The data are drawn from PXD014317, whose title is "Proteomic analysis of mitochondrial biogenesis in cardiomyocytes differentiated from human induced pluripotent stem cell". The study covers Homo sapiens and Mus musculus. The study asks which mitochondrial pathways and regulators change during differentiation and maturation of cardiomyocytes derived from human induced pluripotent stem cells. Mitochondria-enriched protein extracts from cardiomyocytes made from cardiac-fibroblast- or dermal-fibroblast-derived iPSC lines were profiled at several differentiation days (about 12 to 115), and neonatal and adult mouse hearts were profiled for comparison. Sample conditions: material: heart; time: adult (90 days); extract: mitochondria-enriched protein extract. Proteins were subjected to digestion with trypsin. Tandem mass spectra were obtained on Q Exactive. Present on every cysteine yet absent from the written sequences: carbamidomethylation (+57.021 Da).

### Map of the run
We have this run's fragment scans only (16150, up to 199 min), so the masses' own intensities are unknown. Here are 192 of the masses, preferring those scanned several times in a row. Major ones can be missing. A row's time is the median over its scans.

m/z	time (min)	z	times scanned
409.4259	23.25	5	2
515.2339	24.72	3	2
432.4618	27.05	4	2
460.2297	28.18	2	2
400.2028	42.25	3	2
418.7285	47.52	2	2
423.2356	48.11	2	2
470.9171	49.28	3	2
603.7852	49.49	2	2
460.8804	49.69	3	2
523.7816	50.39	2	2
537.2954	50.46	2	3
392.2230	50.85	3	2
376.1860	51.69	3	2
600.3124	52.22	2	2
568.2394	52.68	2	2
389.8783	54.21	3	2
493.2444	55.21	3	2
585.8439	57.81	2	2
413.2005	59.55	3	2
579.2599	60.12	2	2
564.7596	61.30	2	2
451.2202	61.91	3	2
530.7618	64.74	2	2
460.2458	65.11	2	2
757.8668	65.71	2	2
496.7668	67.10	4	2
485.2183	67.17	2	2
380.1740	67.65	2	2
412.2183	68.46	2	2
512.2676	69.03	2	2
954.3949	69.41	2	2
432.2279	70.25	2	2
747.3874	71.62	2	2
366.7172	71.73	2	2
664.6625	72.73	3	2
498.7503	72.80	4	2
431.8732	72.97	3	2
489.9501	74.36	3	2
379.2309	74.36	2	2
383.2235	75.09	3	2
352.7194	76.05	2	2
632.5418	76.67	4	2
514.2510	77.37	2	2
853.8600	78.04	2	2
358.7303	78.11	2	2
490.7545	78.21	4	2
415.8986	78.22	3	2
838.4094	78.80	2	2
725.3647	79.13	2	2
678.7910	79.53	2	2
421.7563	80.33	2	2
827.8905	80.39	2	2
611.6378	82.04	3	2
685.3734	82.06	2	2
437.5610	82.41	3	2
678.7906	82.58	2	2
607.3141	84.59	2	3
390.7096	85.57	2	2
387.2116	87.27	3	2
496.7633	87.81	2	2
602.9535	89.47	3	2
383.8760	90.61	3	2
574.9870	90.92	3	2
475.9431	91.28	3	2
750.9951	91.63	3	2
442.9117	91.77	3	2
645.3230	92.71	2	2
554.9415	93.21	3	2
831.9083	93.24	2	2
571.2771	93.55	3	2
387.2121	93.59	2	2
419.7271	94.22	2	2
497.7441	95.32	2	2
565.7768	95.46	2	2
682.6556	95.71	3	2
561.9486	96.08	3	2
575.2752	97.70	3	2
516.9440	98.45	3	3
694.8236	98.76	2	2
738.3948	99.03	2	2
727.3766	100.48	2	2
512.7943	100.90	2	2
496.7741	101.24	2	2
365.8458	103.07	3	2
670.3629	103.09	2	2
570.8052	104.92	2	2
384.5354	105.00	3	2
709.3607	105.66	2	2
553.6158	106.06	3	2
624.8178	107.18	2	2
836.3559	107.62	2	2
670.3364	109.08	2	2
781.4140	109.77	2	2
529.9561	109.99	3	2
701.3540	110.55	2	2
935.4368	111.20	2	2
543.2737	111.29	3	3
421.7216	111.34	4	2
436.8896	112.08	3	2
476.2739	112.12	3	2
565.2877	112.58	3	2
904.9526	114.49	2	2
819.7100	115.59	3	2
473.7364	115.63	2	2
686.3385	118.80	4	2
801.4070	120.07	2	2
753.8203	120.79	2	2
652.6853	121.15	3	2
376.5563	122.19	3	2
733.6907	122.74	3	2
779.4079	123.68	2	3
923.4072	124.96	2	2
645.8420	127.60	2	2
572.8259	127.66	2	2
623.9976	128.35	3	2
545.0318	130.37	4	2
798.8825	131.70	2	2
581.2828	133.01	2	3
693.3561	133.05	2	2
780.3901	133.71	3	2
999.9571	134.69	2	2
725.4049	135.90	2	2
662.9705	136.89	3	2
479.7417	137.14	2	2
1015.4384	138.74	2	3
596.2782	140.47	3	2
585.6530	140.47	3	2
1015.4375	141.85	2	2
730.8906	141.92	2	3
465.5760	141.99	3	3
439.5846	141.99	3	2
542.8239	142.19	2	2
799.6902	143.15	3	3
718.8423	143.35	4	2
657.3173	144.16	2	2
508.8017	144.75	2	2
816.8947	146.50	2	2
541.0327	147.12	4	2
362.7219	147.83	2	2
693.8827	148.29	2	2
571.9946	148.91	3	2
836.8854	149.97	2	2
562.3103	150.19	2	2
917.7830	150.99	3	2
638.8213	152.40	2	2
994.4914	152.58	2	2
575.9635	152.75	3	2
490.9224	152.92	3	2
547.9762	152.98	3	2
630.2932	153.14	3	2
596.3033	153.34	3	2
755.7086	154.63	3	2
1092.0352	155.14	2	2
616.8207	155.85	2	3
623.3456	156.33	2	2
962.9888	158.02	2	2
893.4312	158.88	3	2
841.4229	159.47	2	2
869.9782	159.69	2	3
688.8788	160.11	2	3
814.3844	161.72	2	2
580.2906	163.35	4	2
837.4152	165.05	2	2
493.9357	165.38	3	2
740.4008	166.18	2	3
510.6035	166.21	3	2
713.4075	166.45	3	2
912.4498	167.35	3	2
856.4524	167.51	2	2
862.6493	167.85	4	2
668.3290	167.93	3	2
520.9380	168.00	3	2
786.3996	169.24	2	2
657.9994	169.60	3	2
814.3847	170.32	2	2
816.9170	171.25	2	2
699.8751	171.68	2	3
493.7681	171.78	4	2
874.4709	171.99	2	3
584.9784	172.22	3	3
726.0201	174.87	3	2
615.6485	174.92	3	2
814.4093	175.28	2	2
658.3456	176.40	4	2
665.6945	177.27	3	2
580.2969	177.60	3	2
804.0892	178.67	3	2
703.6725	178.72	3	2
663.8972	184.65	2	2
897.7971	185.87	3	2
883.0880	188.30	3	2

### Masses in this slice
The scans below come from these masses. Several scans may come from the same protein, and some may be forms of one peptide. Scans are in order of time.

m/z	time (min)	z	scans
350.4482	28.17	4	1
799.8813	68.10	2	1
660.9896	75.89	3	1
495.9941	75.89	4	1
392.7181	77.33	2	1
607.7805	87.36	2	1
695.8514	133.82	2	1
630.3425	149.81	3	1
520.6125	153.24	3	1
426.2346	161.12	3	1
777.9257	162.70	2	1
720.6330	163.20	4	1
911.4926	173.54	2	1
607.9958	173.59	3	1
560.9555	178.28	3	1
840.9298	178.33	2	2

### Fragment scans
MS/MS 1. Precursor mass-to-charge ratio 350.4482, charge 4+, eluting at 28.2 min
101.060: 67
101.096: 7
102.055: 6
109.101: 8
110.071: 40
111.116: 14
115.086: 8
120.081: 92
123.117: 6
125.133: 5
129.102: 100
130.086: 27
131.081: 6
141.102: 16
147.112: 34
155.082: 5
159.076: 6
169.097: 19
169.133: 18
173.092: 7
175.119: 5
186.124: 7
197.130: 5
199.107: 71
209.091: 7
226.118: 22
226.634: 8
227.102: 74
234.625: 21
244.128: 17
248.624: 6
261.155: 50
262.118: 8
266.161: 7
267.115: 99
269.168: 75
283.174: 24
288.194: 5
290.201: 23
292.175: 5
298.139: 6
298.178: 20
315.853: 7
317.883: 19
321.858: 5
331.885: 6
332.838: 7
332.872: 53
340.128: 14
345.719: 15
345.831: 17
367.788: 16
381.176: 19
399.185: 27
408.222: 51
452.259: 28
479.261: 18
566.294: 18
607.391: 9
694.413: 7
Proposed sequence: PEPGKKPVSAFNK
Chance of being right: 0.99
Source protein: Myosin-binding protein C, cardiac-type (Mybpc3, O70468)
What each peak is: 102.055 (imm(E)), 120.081 (imm(F)), 129.102 (y1-H2O), 130.086 (y1-NH3), 131.081 (y2++), 147.112 (y1), 199.107 (a2), 209.091 (b2-H2O), 227.102 (b2), 244.128 (y2-NH3), 261.155 (y2), 283.174 (PGK internal), 381.176 (b4), 408.222 (y3), 479.261 (y4), 566.294 (y5), 607.391 (PGKKPV internal)

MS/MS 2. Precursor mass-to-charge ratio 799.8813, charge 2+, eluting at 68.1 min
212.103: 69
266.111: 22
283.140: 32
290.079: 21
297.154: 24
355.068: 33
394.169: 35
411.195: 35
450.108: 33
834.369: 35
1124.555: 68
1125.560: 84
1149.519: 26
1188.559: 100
Proposed sequence: NPAQPASVPGGM[+15.9949]DVSR
Chance of being right: 0.90
Source protein: Glutamyl-tRNA(Gln) amidotransferase subunit A, mitochondrial (Qrsl1, Q9CZN8)
What each peak is: 212.103 (b2), 266.111 (b3-NH3), 283.140 (b3), 297.154 (PAQ internal), 394.169 (b4-NH3), 411.195 (b4), 834.369 (y8), 1124.555 (y12-CH4SO), 1125.560 (y12-CH4SO M+1), 1188.559 (y12)

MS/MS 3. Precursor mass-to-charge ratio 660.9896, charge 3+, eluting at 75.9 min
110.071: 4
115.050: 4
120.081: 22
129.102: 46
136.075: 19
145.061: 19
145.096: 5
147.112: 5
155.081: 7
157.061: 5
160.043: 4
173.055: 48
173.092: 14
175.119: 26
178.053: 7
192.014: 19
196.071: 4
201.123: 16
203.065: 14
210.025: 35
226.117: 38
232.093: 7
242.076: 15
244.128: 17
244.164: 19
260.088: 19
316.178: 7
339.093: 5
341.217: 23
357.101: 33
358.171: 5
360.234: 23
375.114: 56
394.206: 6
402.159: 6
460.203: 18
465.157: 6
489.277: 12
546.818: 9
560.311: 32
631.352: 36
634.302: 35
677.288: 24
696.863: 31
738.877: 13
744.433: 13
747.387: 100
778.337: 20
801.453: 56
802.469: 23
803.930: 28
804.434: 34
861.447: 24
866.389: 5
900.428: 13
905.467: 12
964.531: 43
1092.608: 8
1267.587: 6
Proposed sequence: DGSDITANDKYGLAAEGKR
Chance of being right: 0.99
Source protein: Myosin-binding protein C, cardiac-type (Mybpc3, O70468)
What each peak is: 136.075 (imm(Y)), 145.061 (a2), 145.096 (TA-CO internal), 155.081 (TA-H2O internal), 173.055 (b2), 173.092 (TA internal), 175.119 (y1), 203.065 (SD internal), 232.093 (a3), 242.076 (b3-H2O), 244.128 (DK internal), 260.088 (b3), 316.178 (y6++), 357.101 (b4-H2O), 358.171 (NDK internal), 360.234 (y3), 375.114 (b4), 402.159 (TAND internal), 489.277 (y4), 546.818 (y10++), 560.311 (y5), 631.352 (y6), 696.863 (y13++), 738.877 (y14-NH3++), 744.433 (y7), 747.387 (y14++), 801.453 (y8), 803.930 (y15++), 804.434 (y15++ M+1), 861.447 (y16++), 964.531 (y9), 1092.608 (y10)

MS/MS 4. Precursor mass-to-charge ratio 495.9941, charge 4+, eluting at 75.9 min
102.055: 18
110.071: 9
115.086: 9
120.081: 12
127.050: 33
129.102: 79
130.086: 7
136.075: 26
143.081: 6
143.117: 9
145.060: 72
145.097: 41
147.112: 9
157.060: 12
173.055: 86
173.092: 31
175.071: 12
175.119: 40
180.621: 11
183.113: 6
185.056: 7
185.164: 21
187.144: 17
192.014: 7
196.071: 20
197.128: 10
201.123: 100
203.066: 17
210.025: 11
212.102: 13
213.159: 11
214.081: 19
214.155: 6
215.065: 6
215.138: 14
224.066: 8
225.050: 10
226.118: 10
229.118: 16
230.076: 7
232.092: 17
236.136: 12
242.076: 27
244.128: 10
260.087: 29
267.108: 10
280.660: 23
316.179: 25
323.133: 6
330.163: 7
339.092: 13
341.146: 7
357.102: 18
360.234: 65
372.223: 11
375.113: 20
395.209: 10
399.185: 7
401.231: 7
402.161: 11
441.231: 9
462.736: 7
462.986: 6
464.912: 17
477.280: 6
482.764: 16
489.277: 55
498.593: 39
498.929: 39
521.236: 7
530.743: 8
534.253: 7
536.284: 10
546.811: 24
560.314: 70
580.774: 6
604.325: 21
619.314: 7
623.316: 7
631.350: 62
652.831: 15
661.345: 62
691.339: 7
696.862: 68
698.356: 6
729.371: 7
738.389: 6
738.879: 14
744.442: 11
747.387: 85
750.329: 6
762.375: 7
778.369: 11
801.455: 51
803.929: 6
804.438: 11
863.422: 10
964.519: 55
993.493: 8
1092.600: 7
The same neutral mass as scan 3, at another charge and at about the same time. The peaks in common include that scan's y6, y6++, y8, y9, y10++, y13++, y14++ and y15++.
Proposed sequence: DGSDITANDKYGLAAEGKR
Chance of being right: 0.99
Source protein: Myosin-binding protein C, cardiac-type (Mybpc3, O70468)
What each peak is: 102.055 (imm(E)), 115.086 (AA-CO internal), 136.075 (imm(Y)), 143.081 (AA internal), 145.060 (a2), 145.097 (TA-CO internal), 173.055 (b2), 173.092 (TA internal), 175.071 (SD-CO internal), 175.119 (y1), 180.621 (y3++), 185.056 (SD-H2O internal), 187.144 (IT-CO internal), 197.128 (IT-H2O internal), 201.123 (DI-CO internal), 203.066 (SD internal), 215.138 (IT internal), 229.118 (DI internal), 230.076 (ND internal), 232.092 (a3), 236.136 (y4-H2O++), 242.076 (b3-H2O), 244.128 (DK internal), 260.087 (b3), 280.660 (y5++), 316.179 (y6++), 330.163 (DIT internal), 357.102 (b4-H2O), 360.234 (y3), 375.113 (b4), 401.231 (y8++), 402.161 (TAND internal), 441.231 (y12+++), 464.912 (y13+++), 482.764 (y9++), 489.277 (y4), 498.593 (y14+++), 498.929 (y14+++ M+1), 521.236 (NDKY internal), 536.284 (y15+++), 546.811 (y10++), 560.314 (y5), 604.325 (y11++), 631.350 (y6), 652.831 (y12-NH3++), 661.345 (y12++), 696.862 (y13++), 738.389 (y14-H2O++), 738.879 (y14-NH3++), 747.387 (y14++), 801.455 (y8), 803.929 (y15++), 964.519 (y9)

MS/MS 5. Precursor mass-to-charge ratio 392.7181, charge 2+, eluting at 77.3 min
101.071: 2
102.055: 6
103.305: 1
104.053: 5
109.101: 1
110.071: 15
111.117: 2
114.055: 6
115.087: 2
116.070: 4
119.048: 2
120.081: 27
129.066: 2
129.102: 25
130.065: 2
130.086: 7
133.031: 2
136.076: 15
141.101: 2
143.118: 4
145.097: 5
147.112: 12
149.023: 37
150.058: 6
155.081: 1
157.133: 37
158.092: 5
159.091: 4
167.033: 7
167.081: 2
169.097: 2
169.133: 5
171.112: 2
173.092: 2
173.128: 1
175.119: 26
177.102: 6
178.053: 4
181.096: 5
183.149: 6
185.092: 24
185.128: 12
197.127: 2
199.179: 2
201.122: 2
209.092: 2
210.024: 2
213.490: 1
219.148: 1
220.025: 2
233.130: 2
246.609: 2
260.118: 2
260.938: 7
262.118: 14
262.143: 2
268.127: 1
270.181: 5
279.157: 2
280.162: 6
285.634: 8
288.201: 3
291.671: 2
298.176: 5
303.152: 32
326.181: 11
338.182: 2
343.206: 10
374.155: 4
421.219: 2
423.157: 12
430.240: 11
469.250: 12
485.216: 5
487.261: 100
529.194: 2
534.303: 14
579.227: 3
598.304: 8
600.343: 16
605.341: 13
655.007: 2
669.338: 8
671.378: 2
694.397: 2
Proposed sequence: [+42.0106]-AALGSPAR
Chance of being right: 0.99
Source protein: Protein FMC1 homolog (Fmc1, Q9CR13)
What each peak is: 114.055 (b1), 158.092 (y1-NH3), 167.081 (b2-H2O), 175.119 (y1), 185.092 (b2), 270.181 (a3), 280.162 (b3-H2O), 291.671 (y6-H2O++), 298.176 (b3), 326.181 (y3-NH3), 343.206 (y3), 430.240 (y4), 469.250 (y5-H2O), 487.261 (y5), 600.343 (y6), 671.378 (y7)

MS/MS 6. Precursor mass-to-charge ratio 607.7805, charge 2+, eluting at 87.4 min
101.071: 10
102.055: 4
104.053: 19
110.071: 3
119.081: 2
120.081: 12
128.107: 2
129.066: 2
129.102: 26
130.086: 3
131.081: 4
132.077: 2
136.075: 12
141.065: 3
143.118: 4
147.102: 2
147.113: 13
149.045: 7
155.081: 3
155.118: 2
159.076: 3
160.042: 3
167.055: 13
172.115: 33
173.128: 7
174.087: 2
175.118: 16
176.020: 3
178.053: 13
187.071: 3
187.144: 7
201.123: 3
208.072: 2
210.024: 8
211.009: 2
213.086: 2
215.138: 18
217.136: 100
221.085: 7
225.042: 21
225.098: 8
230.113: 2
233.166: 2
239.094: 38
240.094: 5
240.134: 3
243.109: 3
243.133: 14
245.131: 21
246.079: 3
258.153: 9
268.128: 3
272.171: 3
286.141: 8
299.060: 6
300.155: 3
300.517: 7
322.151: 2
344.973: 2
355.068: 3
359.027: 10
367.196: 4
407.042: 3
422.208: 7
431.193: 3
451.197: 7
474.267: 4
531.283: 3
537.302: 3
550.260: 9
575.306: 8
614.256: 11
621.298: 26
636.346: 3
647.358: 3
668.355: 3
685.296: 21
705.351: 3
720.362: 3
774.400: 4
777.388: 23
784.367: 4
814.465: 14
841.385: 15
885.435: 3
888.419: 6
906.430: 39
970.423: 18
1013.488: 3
Proposed sequence: MIEGVAYEM[+15.9949]R
Chance of being right: 0.99
Source protein: Myosin-binding protein C, cardiac-type (Mybpc3, O70468)
What each peak is: 102.055 (imm(E)), 104.053 (imm(M)), 136.075 (imm(Y)), 175.118 (y1), 217.136 (a2), 245.131 (b2), 258.153 (y2-CH4SO), 268.128 (EGV-H2O internal), 286.141 (EGV internal), 300.155 (IEG internal), 322.151 (y2), 431.193 (b4), 451.197 (y3), 550.260 (y4-CH4SO), 614.256 (y4), 621.298 (y5-CH4SO), 685.296 (y5), 720.362 (y6-CH4SO), 777.388 (y7-CH4SO), 784.367 (y6), 841.385 (y7), 906.430 (y8-CH4SO), 970.423 (y8)

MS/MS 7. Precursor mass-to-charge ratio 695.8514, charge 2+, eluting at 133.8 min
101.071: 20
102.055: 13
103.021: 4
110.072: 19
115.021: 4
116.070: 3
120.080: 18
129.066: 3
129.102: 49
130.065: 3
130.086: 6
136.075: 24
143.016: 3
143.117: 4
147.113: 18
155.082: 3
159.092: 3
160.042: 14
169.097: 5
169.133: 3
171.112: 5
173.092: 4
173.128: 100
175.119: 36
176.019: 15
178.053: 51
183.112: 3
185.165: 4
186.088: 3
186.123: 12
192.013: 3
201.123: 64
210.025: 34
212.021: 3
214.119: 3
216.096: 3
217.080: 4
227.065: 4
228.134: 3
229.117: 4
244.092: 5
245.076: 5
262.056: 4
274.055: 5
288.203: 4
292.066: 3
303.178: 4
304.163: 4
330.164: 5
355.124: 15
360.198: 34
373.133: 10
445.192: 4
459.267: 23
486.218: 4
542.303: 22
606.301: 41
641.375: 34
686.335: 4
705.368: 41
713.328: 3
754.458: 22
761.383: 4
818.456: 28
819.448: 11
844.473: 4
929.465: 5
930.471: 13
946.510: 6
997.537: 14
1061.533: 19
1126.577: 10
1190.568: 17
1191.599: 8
Proposed sequence: SLEDQLVM[+15.9949]VGQR
Chance of being right: 0.99
Source protein: Myosin-binding protein C, cardiac-type (Mybpc3, O70468)
What each peak is: 101.071 (imm(Q)), 102.055 (imm(E)), 173.128 (a2), 175.119 (y1), 183.112 (b2-H2O), 186.088 (GQ internal), 201.123 (b2), 216.096 (DQ-CO internal), 217.080 (ED-CO internal), 227.065 (ED-H2O internal), 244.092 (DQ internal), 245.076 (ED internal), 303.178 (y2), 330.164 (b3), 355.124 (EDQ-H2O internal), 360.198 (y3), 373.133 (EDQ internal), 445.192 (b4), 459.267 (y4), 486.218 (LEDQ internal), 542.303 (y5-CH4SO), 606.301 (y5), 641.375 (y6-CH4SO), 686.335 (b6), 705.368 (y6), 754.458 (y7-CH4SO), 818.456 (y7), 946.510 (y8), 997.537 (y9-CH4SO), 1061.533 (y9), 1126.577 (y10-CH4SO)

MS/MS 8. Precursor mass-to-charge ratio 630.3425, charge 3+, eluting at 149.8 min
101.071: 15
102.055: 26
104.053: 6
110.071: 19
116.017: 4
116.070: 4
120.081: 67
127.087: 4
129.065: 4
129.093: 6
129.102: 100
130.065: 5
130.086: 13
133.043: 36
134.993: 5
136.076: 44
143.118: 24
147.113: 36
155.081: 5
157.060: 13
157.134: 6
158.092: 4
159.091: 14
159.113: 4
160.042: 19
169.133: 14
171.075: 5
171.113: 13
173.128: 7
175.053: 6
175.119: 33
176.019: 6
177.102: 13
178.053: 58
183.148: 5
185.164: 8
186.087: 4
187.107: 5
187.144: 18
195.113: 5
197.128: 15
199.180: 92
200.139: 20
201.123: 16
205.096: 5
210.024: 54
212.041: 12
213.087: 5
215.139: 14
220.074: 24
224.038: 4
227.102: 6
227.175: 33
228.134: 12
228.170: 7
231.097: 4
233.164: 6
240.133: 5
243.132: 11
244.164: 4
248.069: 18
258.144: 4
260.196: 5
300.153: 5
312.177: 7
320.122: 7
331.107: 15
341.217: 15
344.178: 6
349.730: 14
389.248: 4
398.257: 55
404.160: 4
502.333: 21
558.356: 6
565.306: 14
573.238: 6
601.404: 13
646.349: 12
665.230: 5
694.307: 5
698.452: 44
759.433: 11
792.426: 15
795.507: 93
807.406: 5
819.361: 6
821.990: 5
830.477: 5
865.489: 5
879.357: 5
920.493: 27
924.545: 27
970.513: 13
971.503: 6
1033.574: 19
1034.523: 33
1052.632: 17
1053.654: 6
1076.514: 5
Proposed sequence: CSTELFVKEPPVLITR
Chance of being right: 0.99
Source protein: Myosin-binding protein C, cardiac-type (Mybpc3, O70468)
What each peak is: 102.055 (imm(E)), 120.081 (imm(F)), 133.043 (a1), 158.092 (y1-NH3), 175.119 (y1), 220.074 (a2), 248.069 (b2), 331.107 (b3-H2O), 341.217 (y6-NH3++), 344.178 (TEL internal), 349.730 (y6++), 389.248 (y3), 398.257 (y7++), 502.333 (y4), 573.238 (b5-H2O), 601.404 (y5), 698.452 (y6), 795.507 (y7), 819.361 (b7-H2O), 924.545 (y8), 1052.632 (y9), 1076.514 (b9-H2O)

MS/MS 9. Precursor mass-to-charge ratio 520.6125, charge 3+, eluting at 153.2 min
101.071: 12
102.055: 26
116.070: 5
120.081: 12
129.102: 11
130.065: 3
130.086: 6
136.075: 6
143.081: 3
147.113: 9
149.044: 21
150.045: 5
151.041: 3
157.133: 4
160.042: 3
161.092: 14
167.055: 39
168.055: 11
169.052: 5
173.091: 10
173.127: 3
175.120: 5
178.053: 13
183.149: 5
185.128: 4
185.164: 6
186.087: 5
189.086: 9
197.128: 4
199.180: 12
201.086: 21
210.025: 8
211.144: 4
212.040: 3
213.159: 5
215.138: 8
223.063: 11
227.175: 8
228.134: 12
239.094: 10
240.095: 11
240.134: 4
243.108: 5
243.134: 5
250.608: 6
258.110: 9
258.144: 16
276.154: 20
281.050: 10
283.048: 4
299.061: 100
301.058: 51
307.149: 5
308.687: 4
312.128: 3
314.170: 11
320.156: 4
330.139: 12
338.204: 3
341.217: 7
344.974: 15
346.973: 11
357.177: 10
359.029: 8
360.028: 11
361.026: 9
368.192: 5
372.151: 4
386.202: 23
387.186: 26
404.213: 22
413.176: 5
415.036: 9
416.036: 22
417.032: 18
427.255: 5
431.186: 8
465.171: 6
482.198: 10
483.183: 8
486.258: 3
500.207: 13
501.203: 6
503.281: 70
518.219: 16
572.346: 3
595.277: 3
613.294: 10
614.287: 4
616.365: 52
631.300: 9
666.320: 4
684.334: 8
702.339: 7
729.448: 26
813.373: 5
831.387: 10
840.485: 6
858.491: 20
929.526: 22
Proposed sequence: TSGGQSLAELIVQEK
Chance of being right: 0.99
Source protein: Myosin-binding protein C, cardiac-type (Mybpc3, O70468)
What each peak is: 101.071 (imm(Q)), 102.055 (imm(E)), 129.102 (y1-H2O), 130.086 (y1-NH3), 147.113 (y1), 161.092 (a2), 189.086 (b2), 243.108 (GGQ internal), 258.144 (y2-H2O), 276.154 (y2), 308.687 (y5++), 314.170 (LAE internal), 330.139 (SGGQ internal), 341.217 (IVQ internal), 357.177 (VQE internal), 386.202 (y3-H2O), 387.186 (y3-NH3), 404.213 (y3), 413.176 (b5-H2O), 427.255 (LAEL internal), 431.186 (b5), 486.258 (y4-NH3), 500.207 (b6-H2O), 503.281 (y4), 518.219 (b6), 613.294 (b7-H2O), 616.365 (y5), 631.300 (b7), 684.334 (b8-H2O), 702.339 (b8), 729.448 (y6), 813.373 (b9-H2O), 831.387 (b9), 840.485 (y7-H2O), 858.491 (y7), 929.526 (y8)

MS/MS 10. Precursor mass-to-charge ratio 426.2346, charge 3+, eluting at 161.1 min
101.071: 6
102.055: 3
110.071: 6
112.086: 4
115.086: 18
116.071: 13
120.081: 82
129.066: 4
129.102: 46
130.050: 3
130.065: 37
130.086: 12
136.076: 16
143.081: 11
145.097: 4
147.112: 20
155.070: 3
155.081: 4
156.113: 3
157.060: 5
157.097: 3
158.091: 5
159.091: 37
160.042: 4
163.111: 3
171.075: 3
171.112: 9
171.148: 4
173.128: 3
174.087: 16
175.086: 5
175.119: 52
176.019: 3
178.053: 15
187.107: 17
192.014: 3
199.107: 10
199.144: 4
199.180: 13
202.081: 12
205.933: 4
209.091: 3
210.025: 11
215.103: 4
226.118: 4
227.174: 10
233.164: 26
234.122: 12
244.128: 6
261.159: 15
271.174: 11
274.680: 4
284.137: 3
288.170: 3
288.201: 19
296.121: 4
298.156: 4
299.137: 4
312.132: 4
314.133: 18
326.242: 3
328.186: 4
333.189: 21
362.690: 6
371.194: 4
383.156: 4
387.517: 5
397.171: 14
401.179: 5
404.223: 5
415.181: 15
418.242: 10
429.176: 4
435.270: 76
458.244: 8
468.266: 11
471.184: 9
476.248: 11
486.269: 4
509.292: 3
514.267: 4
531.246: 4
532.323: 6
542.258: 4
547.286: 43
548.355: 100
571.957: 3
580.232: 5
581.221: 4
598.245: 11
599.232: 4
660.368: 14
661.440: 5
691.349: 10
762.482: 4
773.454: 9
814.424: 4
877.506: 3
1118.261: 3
Proposed sequence: NSPTDTILFIR
Chance of being right: 0.99
Source protein: Myosin-binding protein C, cardiac-type (Mybpc3, O70468)
What each peak is: 112.086 (imm(R-NH3)), 120.081 (imm(F)), 158.091 (y1-NH3), 174.087 (a2), 175.119 (y1), 202.081 (b2), 271.174 (y2-NH3), 274.680 (y4++), 288.201 (y2), 296.121 (PTD-H2O internal), 299.137 (b3), 314.133 (PTD internal), 383.156 (b4-NH3), 415.181 (PTDT internal), 418.242 (y3-NH3), 435.270 (y3), 548.355 (y4), 598.245 (b6-H2O), 599.232 (b6-NH3), 661.440 (y5), 762.482 (y6), 877.506 (y7)

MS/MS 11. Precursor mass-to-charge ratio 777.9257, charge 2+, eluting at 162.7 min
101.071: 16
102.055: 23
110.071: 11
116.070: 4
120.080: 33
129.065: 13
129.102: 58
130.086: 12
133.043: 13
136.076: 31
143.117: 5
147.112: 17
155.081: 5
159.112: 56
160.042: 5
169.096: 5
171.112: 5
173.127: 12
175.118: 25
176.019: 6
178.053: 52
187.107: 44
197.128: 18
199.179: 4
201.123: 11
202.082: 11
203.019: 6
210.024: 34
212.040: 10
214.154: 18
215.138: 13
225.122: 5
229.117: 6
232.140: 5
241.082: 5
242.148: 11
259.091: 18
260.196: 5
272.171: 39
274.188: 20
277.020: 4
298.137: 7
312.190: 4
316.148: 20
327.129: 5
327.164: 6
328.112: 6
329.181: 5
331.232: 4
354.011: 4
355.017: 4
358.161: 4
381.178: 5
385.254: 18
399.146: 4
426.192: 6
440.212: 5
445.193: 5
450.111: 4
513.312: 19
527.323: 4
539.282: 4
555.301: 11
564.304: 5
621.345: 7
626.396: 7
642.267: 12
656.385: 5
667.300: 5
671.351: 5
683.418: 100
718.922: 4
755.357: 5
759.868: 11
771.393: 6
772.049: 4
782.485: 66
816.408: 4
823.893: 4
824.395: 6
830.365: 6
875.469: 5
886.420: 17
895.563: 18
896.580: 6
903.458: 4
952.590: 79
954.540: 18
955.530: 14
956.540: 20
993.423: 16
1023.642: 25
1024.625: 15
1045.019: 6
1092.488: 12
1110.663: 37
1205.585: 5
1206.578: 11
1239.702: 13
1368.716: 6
Proposed sequence: SVEESAGLVGLQLPR
Chance of being right: 0.99
Source protein: Protein FMC1 homolog (Fmc1, Q9CR13)
What each peak is: 101.071 (imm(Q)), 102.055 (imm(E)), 129.065 (AG internal), 143.117 (GL-CO internal), 159.112 (a2), 169.096 (b2-H2O), 171.112 (GL internal), 175.118 (y1), 187.107 (b2), 201.123 (VE-CO internal), 214.154 (LQ-CO internal), 229.117 (VE internal), 241.082 (EE-H2O internal), 242.148 (LQ internal), 259.091 (EE internal), 272.171 (y2), 298.137 (b3-H2O), 316.148 (b3), 329.181 (SAGL internal), 358.161 (VEE internal), 385.254 (y3), 445.193 (b4), 513.312 (y4), 626.396 (y5), 642.267 (b7-H2O), 683.418 (y6), 755.357 (b8-H2O), 782.485 (y7), 895.563 (y8), 952.590 (y9), 1110.663 (y11), 1239.702 (y12)

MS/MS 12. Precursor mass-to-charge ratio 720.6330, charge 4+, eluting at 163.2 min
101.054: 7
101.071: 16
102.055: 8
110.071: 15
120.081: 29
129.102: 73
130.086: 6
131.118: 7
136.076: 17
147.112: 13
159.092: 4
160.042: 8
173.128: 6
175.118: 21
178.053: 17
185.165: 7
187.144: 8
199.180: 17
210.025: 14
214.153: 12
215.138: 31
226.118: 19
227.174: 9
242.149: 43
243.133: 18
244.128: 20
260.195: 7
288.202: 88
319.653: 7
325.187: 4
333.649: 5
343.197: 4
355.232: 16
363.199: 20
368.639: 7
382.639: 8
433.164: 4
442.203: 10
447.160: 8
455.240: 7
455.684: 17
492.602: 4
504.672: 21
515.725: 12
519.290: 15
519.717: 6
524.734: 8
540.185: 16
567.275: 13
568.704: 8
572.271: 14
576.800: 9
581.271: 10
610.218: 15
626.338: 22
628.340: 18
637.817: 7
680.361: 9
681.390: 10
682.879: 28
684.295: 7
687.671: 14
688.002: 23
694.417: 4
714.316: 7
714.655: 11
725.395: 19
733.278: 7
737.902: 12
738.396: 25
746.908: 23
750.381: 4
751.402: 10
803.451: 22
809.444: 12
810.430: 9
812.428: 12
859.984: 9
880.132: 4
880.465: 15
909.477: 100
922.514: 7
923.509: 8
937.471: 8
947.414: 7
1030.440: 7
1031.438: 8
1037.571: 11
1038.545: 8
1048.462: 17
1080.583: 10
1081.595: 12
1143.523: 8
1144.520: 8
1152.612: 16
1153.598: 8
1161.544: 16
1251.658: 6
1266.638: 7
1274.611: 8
Proposed sequence: IENM[+15.9949]EDKATLILQIVDKPSPPQDIR
Chance of being right: 0.99
Source protein: Myosin-binding protein C, cardiac-type (Mybpc3, O70468)
What each peak is: 101.071 (imm(Q)), 102.055 (imm(E)), 175.118 (y1), 199.180 (LI-CO internal), 214.153 (LQ-CO internal), 215.138 (a2), 226.118 (PQ internal), 227.174 (LI internal), 242.149 (LQ internal), 243.133 (b2), 244.128 (DK internal), 288.202 (y2), 343.197 (VDK internal), 355.232 (ILQ internal), 363.199 (y6++), 455.240 (y8++), 515.725 (b9-H2O++), 519.290 (y9++), 524.734 (b9++), 572.271 (b10-H2O++), 576.800 (y10++), 581.271 (b10++), 626.338 (y11++), 628.340 (y5), 637.817 (b11++), 682.879 (y12++), 725.395 (y6), 737.902 (y13-H2O++), 738.396 (y13-NH3++), 746.908 (y13++), 751.402 (b20+++), 803.451 (y14++), 812.428 (y7), 859.984 (y15++), 909.477 (y8), 947.414 (b8), 1030.440 (b9-H2O), 1031.438 (b9-NH3), 1037.571 (y9), 1048.462 (b9), 1143.523 (b10-H2O), 1144.520 (b10-NH3), 1161.544 (b10), 1251.658 (y11)

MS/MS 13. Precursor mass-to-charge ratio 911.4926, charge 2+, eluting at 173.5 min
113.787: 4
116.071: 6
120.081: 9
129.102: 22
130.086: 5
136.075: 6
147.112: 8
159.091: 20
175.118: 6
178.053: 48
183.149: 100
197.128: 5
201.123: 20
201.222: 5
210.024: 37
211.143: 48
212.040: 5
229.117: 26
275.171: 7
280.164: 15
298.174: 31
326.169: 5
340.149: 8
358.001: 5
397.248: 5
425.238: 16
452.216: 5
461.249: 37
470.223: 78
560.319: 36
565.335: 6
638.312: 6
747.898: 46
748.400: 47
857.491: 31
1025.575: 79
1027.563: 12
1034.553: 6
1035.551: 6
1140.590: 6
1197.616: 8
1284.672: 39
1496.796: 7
Proposed sequence: LDVPISGDPAPTVVWQK
Chance of being right: 0.99
Source protein: Myosin-binding protein C, cardiac-type (Mybpc3, O70468)
What each peak is: 129.102 (y1-H2O), 130.086 (y1-NH3), 147.112 (y1), 159.091 (imm(W)), 183.149 (PI-CO internal), 197.128 (VP internal), 201.123 (a2), 211.143 (PI internal), 229.117 (b2), 275.171 (y2), 280.164 (PIS-H2O internal), 298.174 (PIS internal), 425.238 (b4), 461.249 (y3), 470.223 (PISGD internal), 560.319 (y4), 565.335 (PAPTVV internal), 747.898 (y14++), 748.400 (y14++ M+1), 857.491 (y7), 1025.575 (y9), 1140.590 (y10), 1197.616 (y11)

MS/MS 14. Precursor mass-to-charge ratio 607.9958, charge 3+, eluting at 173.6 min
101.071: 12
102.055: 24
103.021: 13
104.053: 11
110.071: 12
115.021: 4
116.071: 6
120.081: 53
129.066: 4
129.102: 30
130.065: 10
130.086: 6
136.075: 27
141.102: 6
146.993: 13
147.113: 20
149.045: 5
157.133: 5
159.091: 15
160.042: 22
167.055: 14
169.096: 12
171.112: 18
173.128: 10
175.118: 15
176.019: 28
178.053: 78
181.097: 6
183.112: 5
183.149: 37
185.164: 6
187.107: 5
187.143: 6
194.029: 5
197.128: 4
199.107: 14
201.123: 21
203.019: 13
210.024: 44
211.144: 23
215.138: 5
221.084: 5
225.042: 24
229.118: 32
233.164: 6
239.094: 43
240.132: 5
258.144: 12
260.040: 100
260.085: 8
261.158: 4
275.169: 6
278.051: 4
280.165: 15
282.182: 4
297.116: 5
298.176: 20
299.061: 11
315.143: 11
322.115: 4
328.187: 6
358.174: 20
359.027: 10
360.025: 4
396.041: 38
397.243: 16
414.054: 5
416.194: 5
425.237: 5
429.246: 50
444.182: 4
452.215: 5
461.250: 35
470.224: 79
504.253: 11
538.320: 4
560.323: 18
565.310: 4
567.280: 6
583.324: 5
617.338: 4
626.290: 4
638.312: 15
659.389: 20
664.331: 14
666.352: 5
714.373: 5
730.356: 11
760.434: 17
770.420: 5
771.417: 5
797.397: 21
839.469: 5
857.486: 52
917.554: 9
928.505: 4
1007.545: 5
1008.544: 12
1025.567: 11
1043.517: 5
The same neutral mass as scan 13, at another charge and at about the same time. Recurring here: scan 13's b2, b4, y1, y2, y3, y4, y7 and y9.
Proposed sequence: LDVPISGDPAPTVVWQK
Chance of being right: 0.99
Source protein: Myosin-binding protein C, cardiac-type (Mybpc3, O70468)
What each peak is: 101.071 (imm(Q)), 129.102 (y1-H2O), 130.086 (y1-NH3), 147.113 (y1), 159.091 (imm(W)), 201.123 (a2), 229.118 (b2), 258.144 (y2-NH3), 260.085 (SGD internal), 275.169 (y2), 280.165 (PIS-H2O internal), 298.176 (PIS internal), 328.187 (b3), 397.243 (a4), 425.237 (b4), 429.246 (y7++), 461.250 (y3), 470.224 (PISGD internal), 538.320 (b5), 560.323 (y4), 567.280 (PISGDP internal), 583.324 (PTVVW internal), 659.389 (y5), 760.434 (y6), 797.397 (b8), 839.469 (y7-H2O), 857.486 (y7), 1008.544 (y9-NH3), 1025.567 (y9)

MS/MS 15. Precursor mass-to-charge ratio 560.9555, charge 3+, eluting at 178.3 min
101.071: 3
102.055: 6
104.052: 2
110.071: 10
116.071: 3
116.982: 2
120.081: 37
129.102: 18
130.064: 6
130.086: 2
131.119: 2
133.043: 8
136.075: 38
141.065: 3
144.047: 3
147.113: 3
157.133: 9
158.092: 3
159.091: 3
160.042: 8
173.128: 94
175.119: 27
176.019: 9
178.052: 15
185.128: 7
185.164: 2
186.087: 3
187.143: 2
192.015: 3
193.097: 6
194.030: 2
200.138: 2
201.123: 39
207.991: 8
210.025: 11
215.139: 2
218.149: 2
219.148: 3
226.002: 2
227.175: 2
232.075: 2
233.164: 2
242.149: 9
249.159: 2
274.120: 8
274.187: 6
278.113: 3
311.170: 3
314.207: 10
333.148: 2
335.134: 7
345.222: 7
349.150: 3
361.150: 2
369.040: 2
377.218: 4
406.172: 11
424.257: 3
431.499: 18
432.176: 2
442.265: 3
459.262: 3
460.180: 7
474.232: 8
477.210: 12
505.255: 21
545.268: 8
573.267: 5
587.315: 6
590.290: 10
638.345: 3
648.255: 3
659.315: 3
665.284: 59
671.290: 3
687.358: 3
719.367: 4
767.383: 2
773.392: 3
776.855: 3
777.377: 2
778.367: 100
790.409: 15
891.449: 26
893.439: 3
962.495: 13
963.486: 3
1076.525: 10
Proposed sequence: SIIAGYNAILCCAVR
Chance of being right: 0.99
Source protein: Myosin-binding protein C, cardiac-type (Mybpc3, O70468)
What each peak is: 133.043 (imm(C(cam))), 136.075 (imm(Y)), 157.133 (IA-CO internal), 158.092 (y1-NH3), 173.128 (a2), 175.119 (y1), 185.128 (IA internal), 186.087 (NA internal), 201.123 (b2), 227.175 (II internal), 232.075 (CA internal), 242.149 (IAG internal), 274.120 (LC internal), 274.187 (y2), 278.113 (YN internal), 314.207 (b3), 333.148 (y5++), 335.134 (GYN internal), 345.222 (y3), 349.150 (YNA internal), 406.172 (AGYN internal), 424.257 (b5-H2O), 442.265 (b5), 505.255 (y4), 587.315 (b6-H2O), 648.255 (y5-NH3), 665.284 (y5), 719.367 (b7), 778.367 (y6), 790.409 (b8), 891.449 (y7), 962.495 (y8), 1076.525 (y9)

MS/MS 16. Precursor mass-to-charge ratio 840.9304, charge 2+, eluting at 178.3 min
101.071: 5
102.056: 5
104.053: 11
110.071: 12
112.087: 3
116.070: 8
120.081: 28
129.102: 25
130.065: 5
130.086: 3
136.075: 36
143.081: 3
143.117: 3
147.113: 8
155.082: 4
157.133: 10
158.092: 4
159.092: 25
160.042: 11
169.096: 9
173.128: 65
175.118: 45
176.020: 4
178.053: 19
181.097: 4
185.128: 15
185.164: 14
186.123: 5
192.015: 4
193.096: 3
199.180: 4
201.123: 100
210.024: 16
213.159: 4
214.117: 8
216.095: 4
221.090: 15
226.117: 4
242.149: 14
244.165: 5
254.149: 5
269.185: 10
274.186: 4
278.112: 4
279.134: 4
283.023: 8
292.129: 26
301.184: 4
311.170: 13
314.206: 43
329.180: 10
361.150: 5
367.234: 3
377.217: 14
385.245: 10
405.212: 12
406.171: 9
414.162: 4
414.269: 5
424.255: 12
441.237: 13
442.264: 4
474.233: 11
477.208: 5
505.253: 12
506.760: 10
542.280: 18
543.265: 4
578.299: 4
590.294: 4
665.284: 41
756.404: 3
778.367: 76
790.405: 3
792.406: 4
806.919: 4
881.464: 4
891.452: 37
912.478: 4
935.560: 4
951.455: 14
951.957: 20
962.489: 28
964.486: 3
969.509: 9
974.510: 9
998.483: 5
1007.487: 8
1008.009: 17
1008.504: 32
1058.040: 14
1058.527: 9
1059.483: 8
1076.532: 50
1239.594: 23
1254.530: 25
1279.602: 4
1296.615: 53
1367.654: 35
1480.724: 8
The same neutral mass as scan 15, at another charge and at about the same time. Shared peaks include scan 15's y1, y2, y4, y5, y6, y7, y8 and y9.
Proposed sequence: SIIAGYNAILCCAVR
Chance of being right: 0.99
Source protein: Myosin-binding protein C, cardiac-type (Mybpc3, O70468)
What each peak is: 112.087 (imm(R-NH3)), 136.075 (imm(Y)), 157.133 (IA-CO internal), 158.092 (y1-NH3), 173.128 (a2), 175.118 (y1), 185.128 (IA internal), 193.096 (GY-CO internal), 201.123 (b2), 221.090 (GY internal), 242.149 (IAG internal), 274.186 (y2), 278.112 (YN internal), 292.129 (AGY internal), 314.206 (b3), 367.234 (b4-H2O), 385.245 (b4), 405.212 (IAGY internal), 406.171 (AGYN internal), 414.269 (a5), 424.255 (b5-H2O), 442.264 (b5), 505.253 (y4), 665.284 (y5), 778.367 (y6), 790.405 (b8), 891.452 (y7), 962.489 (y8), 1076.532 (y9), 1239.594 (y10), 1296.615 (y11), 1367.654 (y12), 1480.724 (y13)

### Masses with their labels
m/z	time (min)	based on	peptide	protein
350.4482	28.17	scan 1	PEPGKKPVSAFNK	Mybpc3
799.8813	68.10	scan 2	NPAQPASVPGGM[+15.9949]DVSR	Qrsl1
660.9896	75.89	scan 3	DGSDITANDKYGLAAEGKR	Mybpc3
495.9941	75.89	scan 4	DGSDITANDKYGLAAEGKR	Mybpc3
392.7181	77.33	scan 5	[+42.0106]-AALGSPAR	Fmc1
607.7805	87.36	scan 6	MIEGVAYEM[+15.9949]R	Mybpc3
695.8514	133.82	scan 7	SLEDQLVM[+15.9949]VGQR	Mybpc3
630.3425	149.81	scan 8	CSTELFVKEPPVLITR	Mybpc3
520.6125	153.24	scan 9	TSGGQSLAELIVQEK	Mybpc3
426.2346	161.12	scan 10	NSPTDTILFIR	Mybpc3
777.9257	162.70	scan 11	SVEESAGLVGLQLPR	Fmc1
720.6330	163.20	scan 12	IENM[+15.9949]EDKATLILQIVDKPSPPQDIR	Mybpc3
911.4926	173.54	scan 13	LDVPISGDPAPTVVWQK	Mybpc3
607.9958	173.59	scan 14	LDVPISGDPAPTVVWQK	Mybpc3
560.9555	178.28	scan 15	SIIAGYNAILCCAVR	Mybpc3
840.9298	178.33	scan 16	SIIAGYNAILCCAVR	Mybpc3

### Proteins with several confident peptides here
- Scans 1, 3, 4, 6, 7, 8, 9, 10, 12, 13, 14, 15 and 16: 10 peptides of Myosin-binding protein C, cardiac-type (Mybpc3, O70468). These scans cover residues 2-14, 45-63, 439-466, 525-539, 665-681, 832-841, 1019-1029, 1045-1069 and 1187-1201 of its 1270 residues.
- Scans 5 and 11: 2 peptides of Protein FMC1 homolog (Fmc1, Q9CR13). These scans cover residues 2-9 and 90-104 of its 113 residues.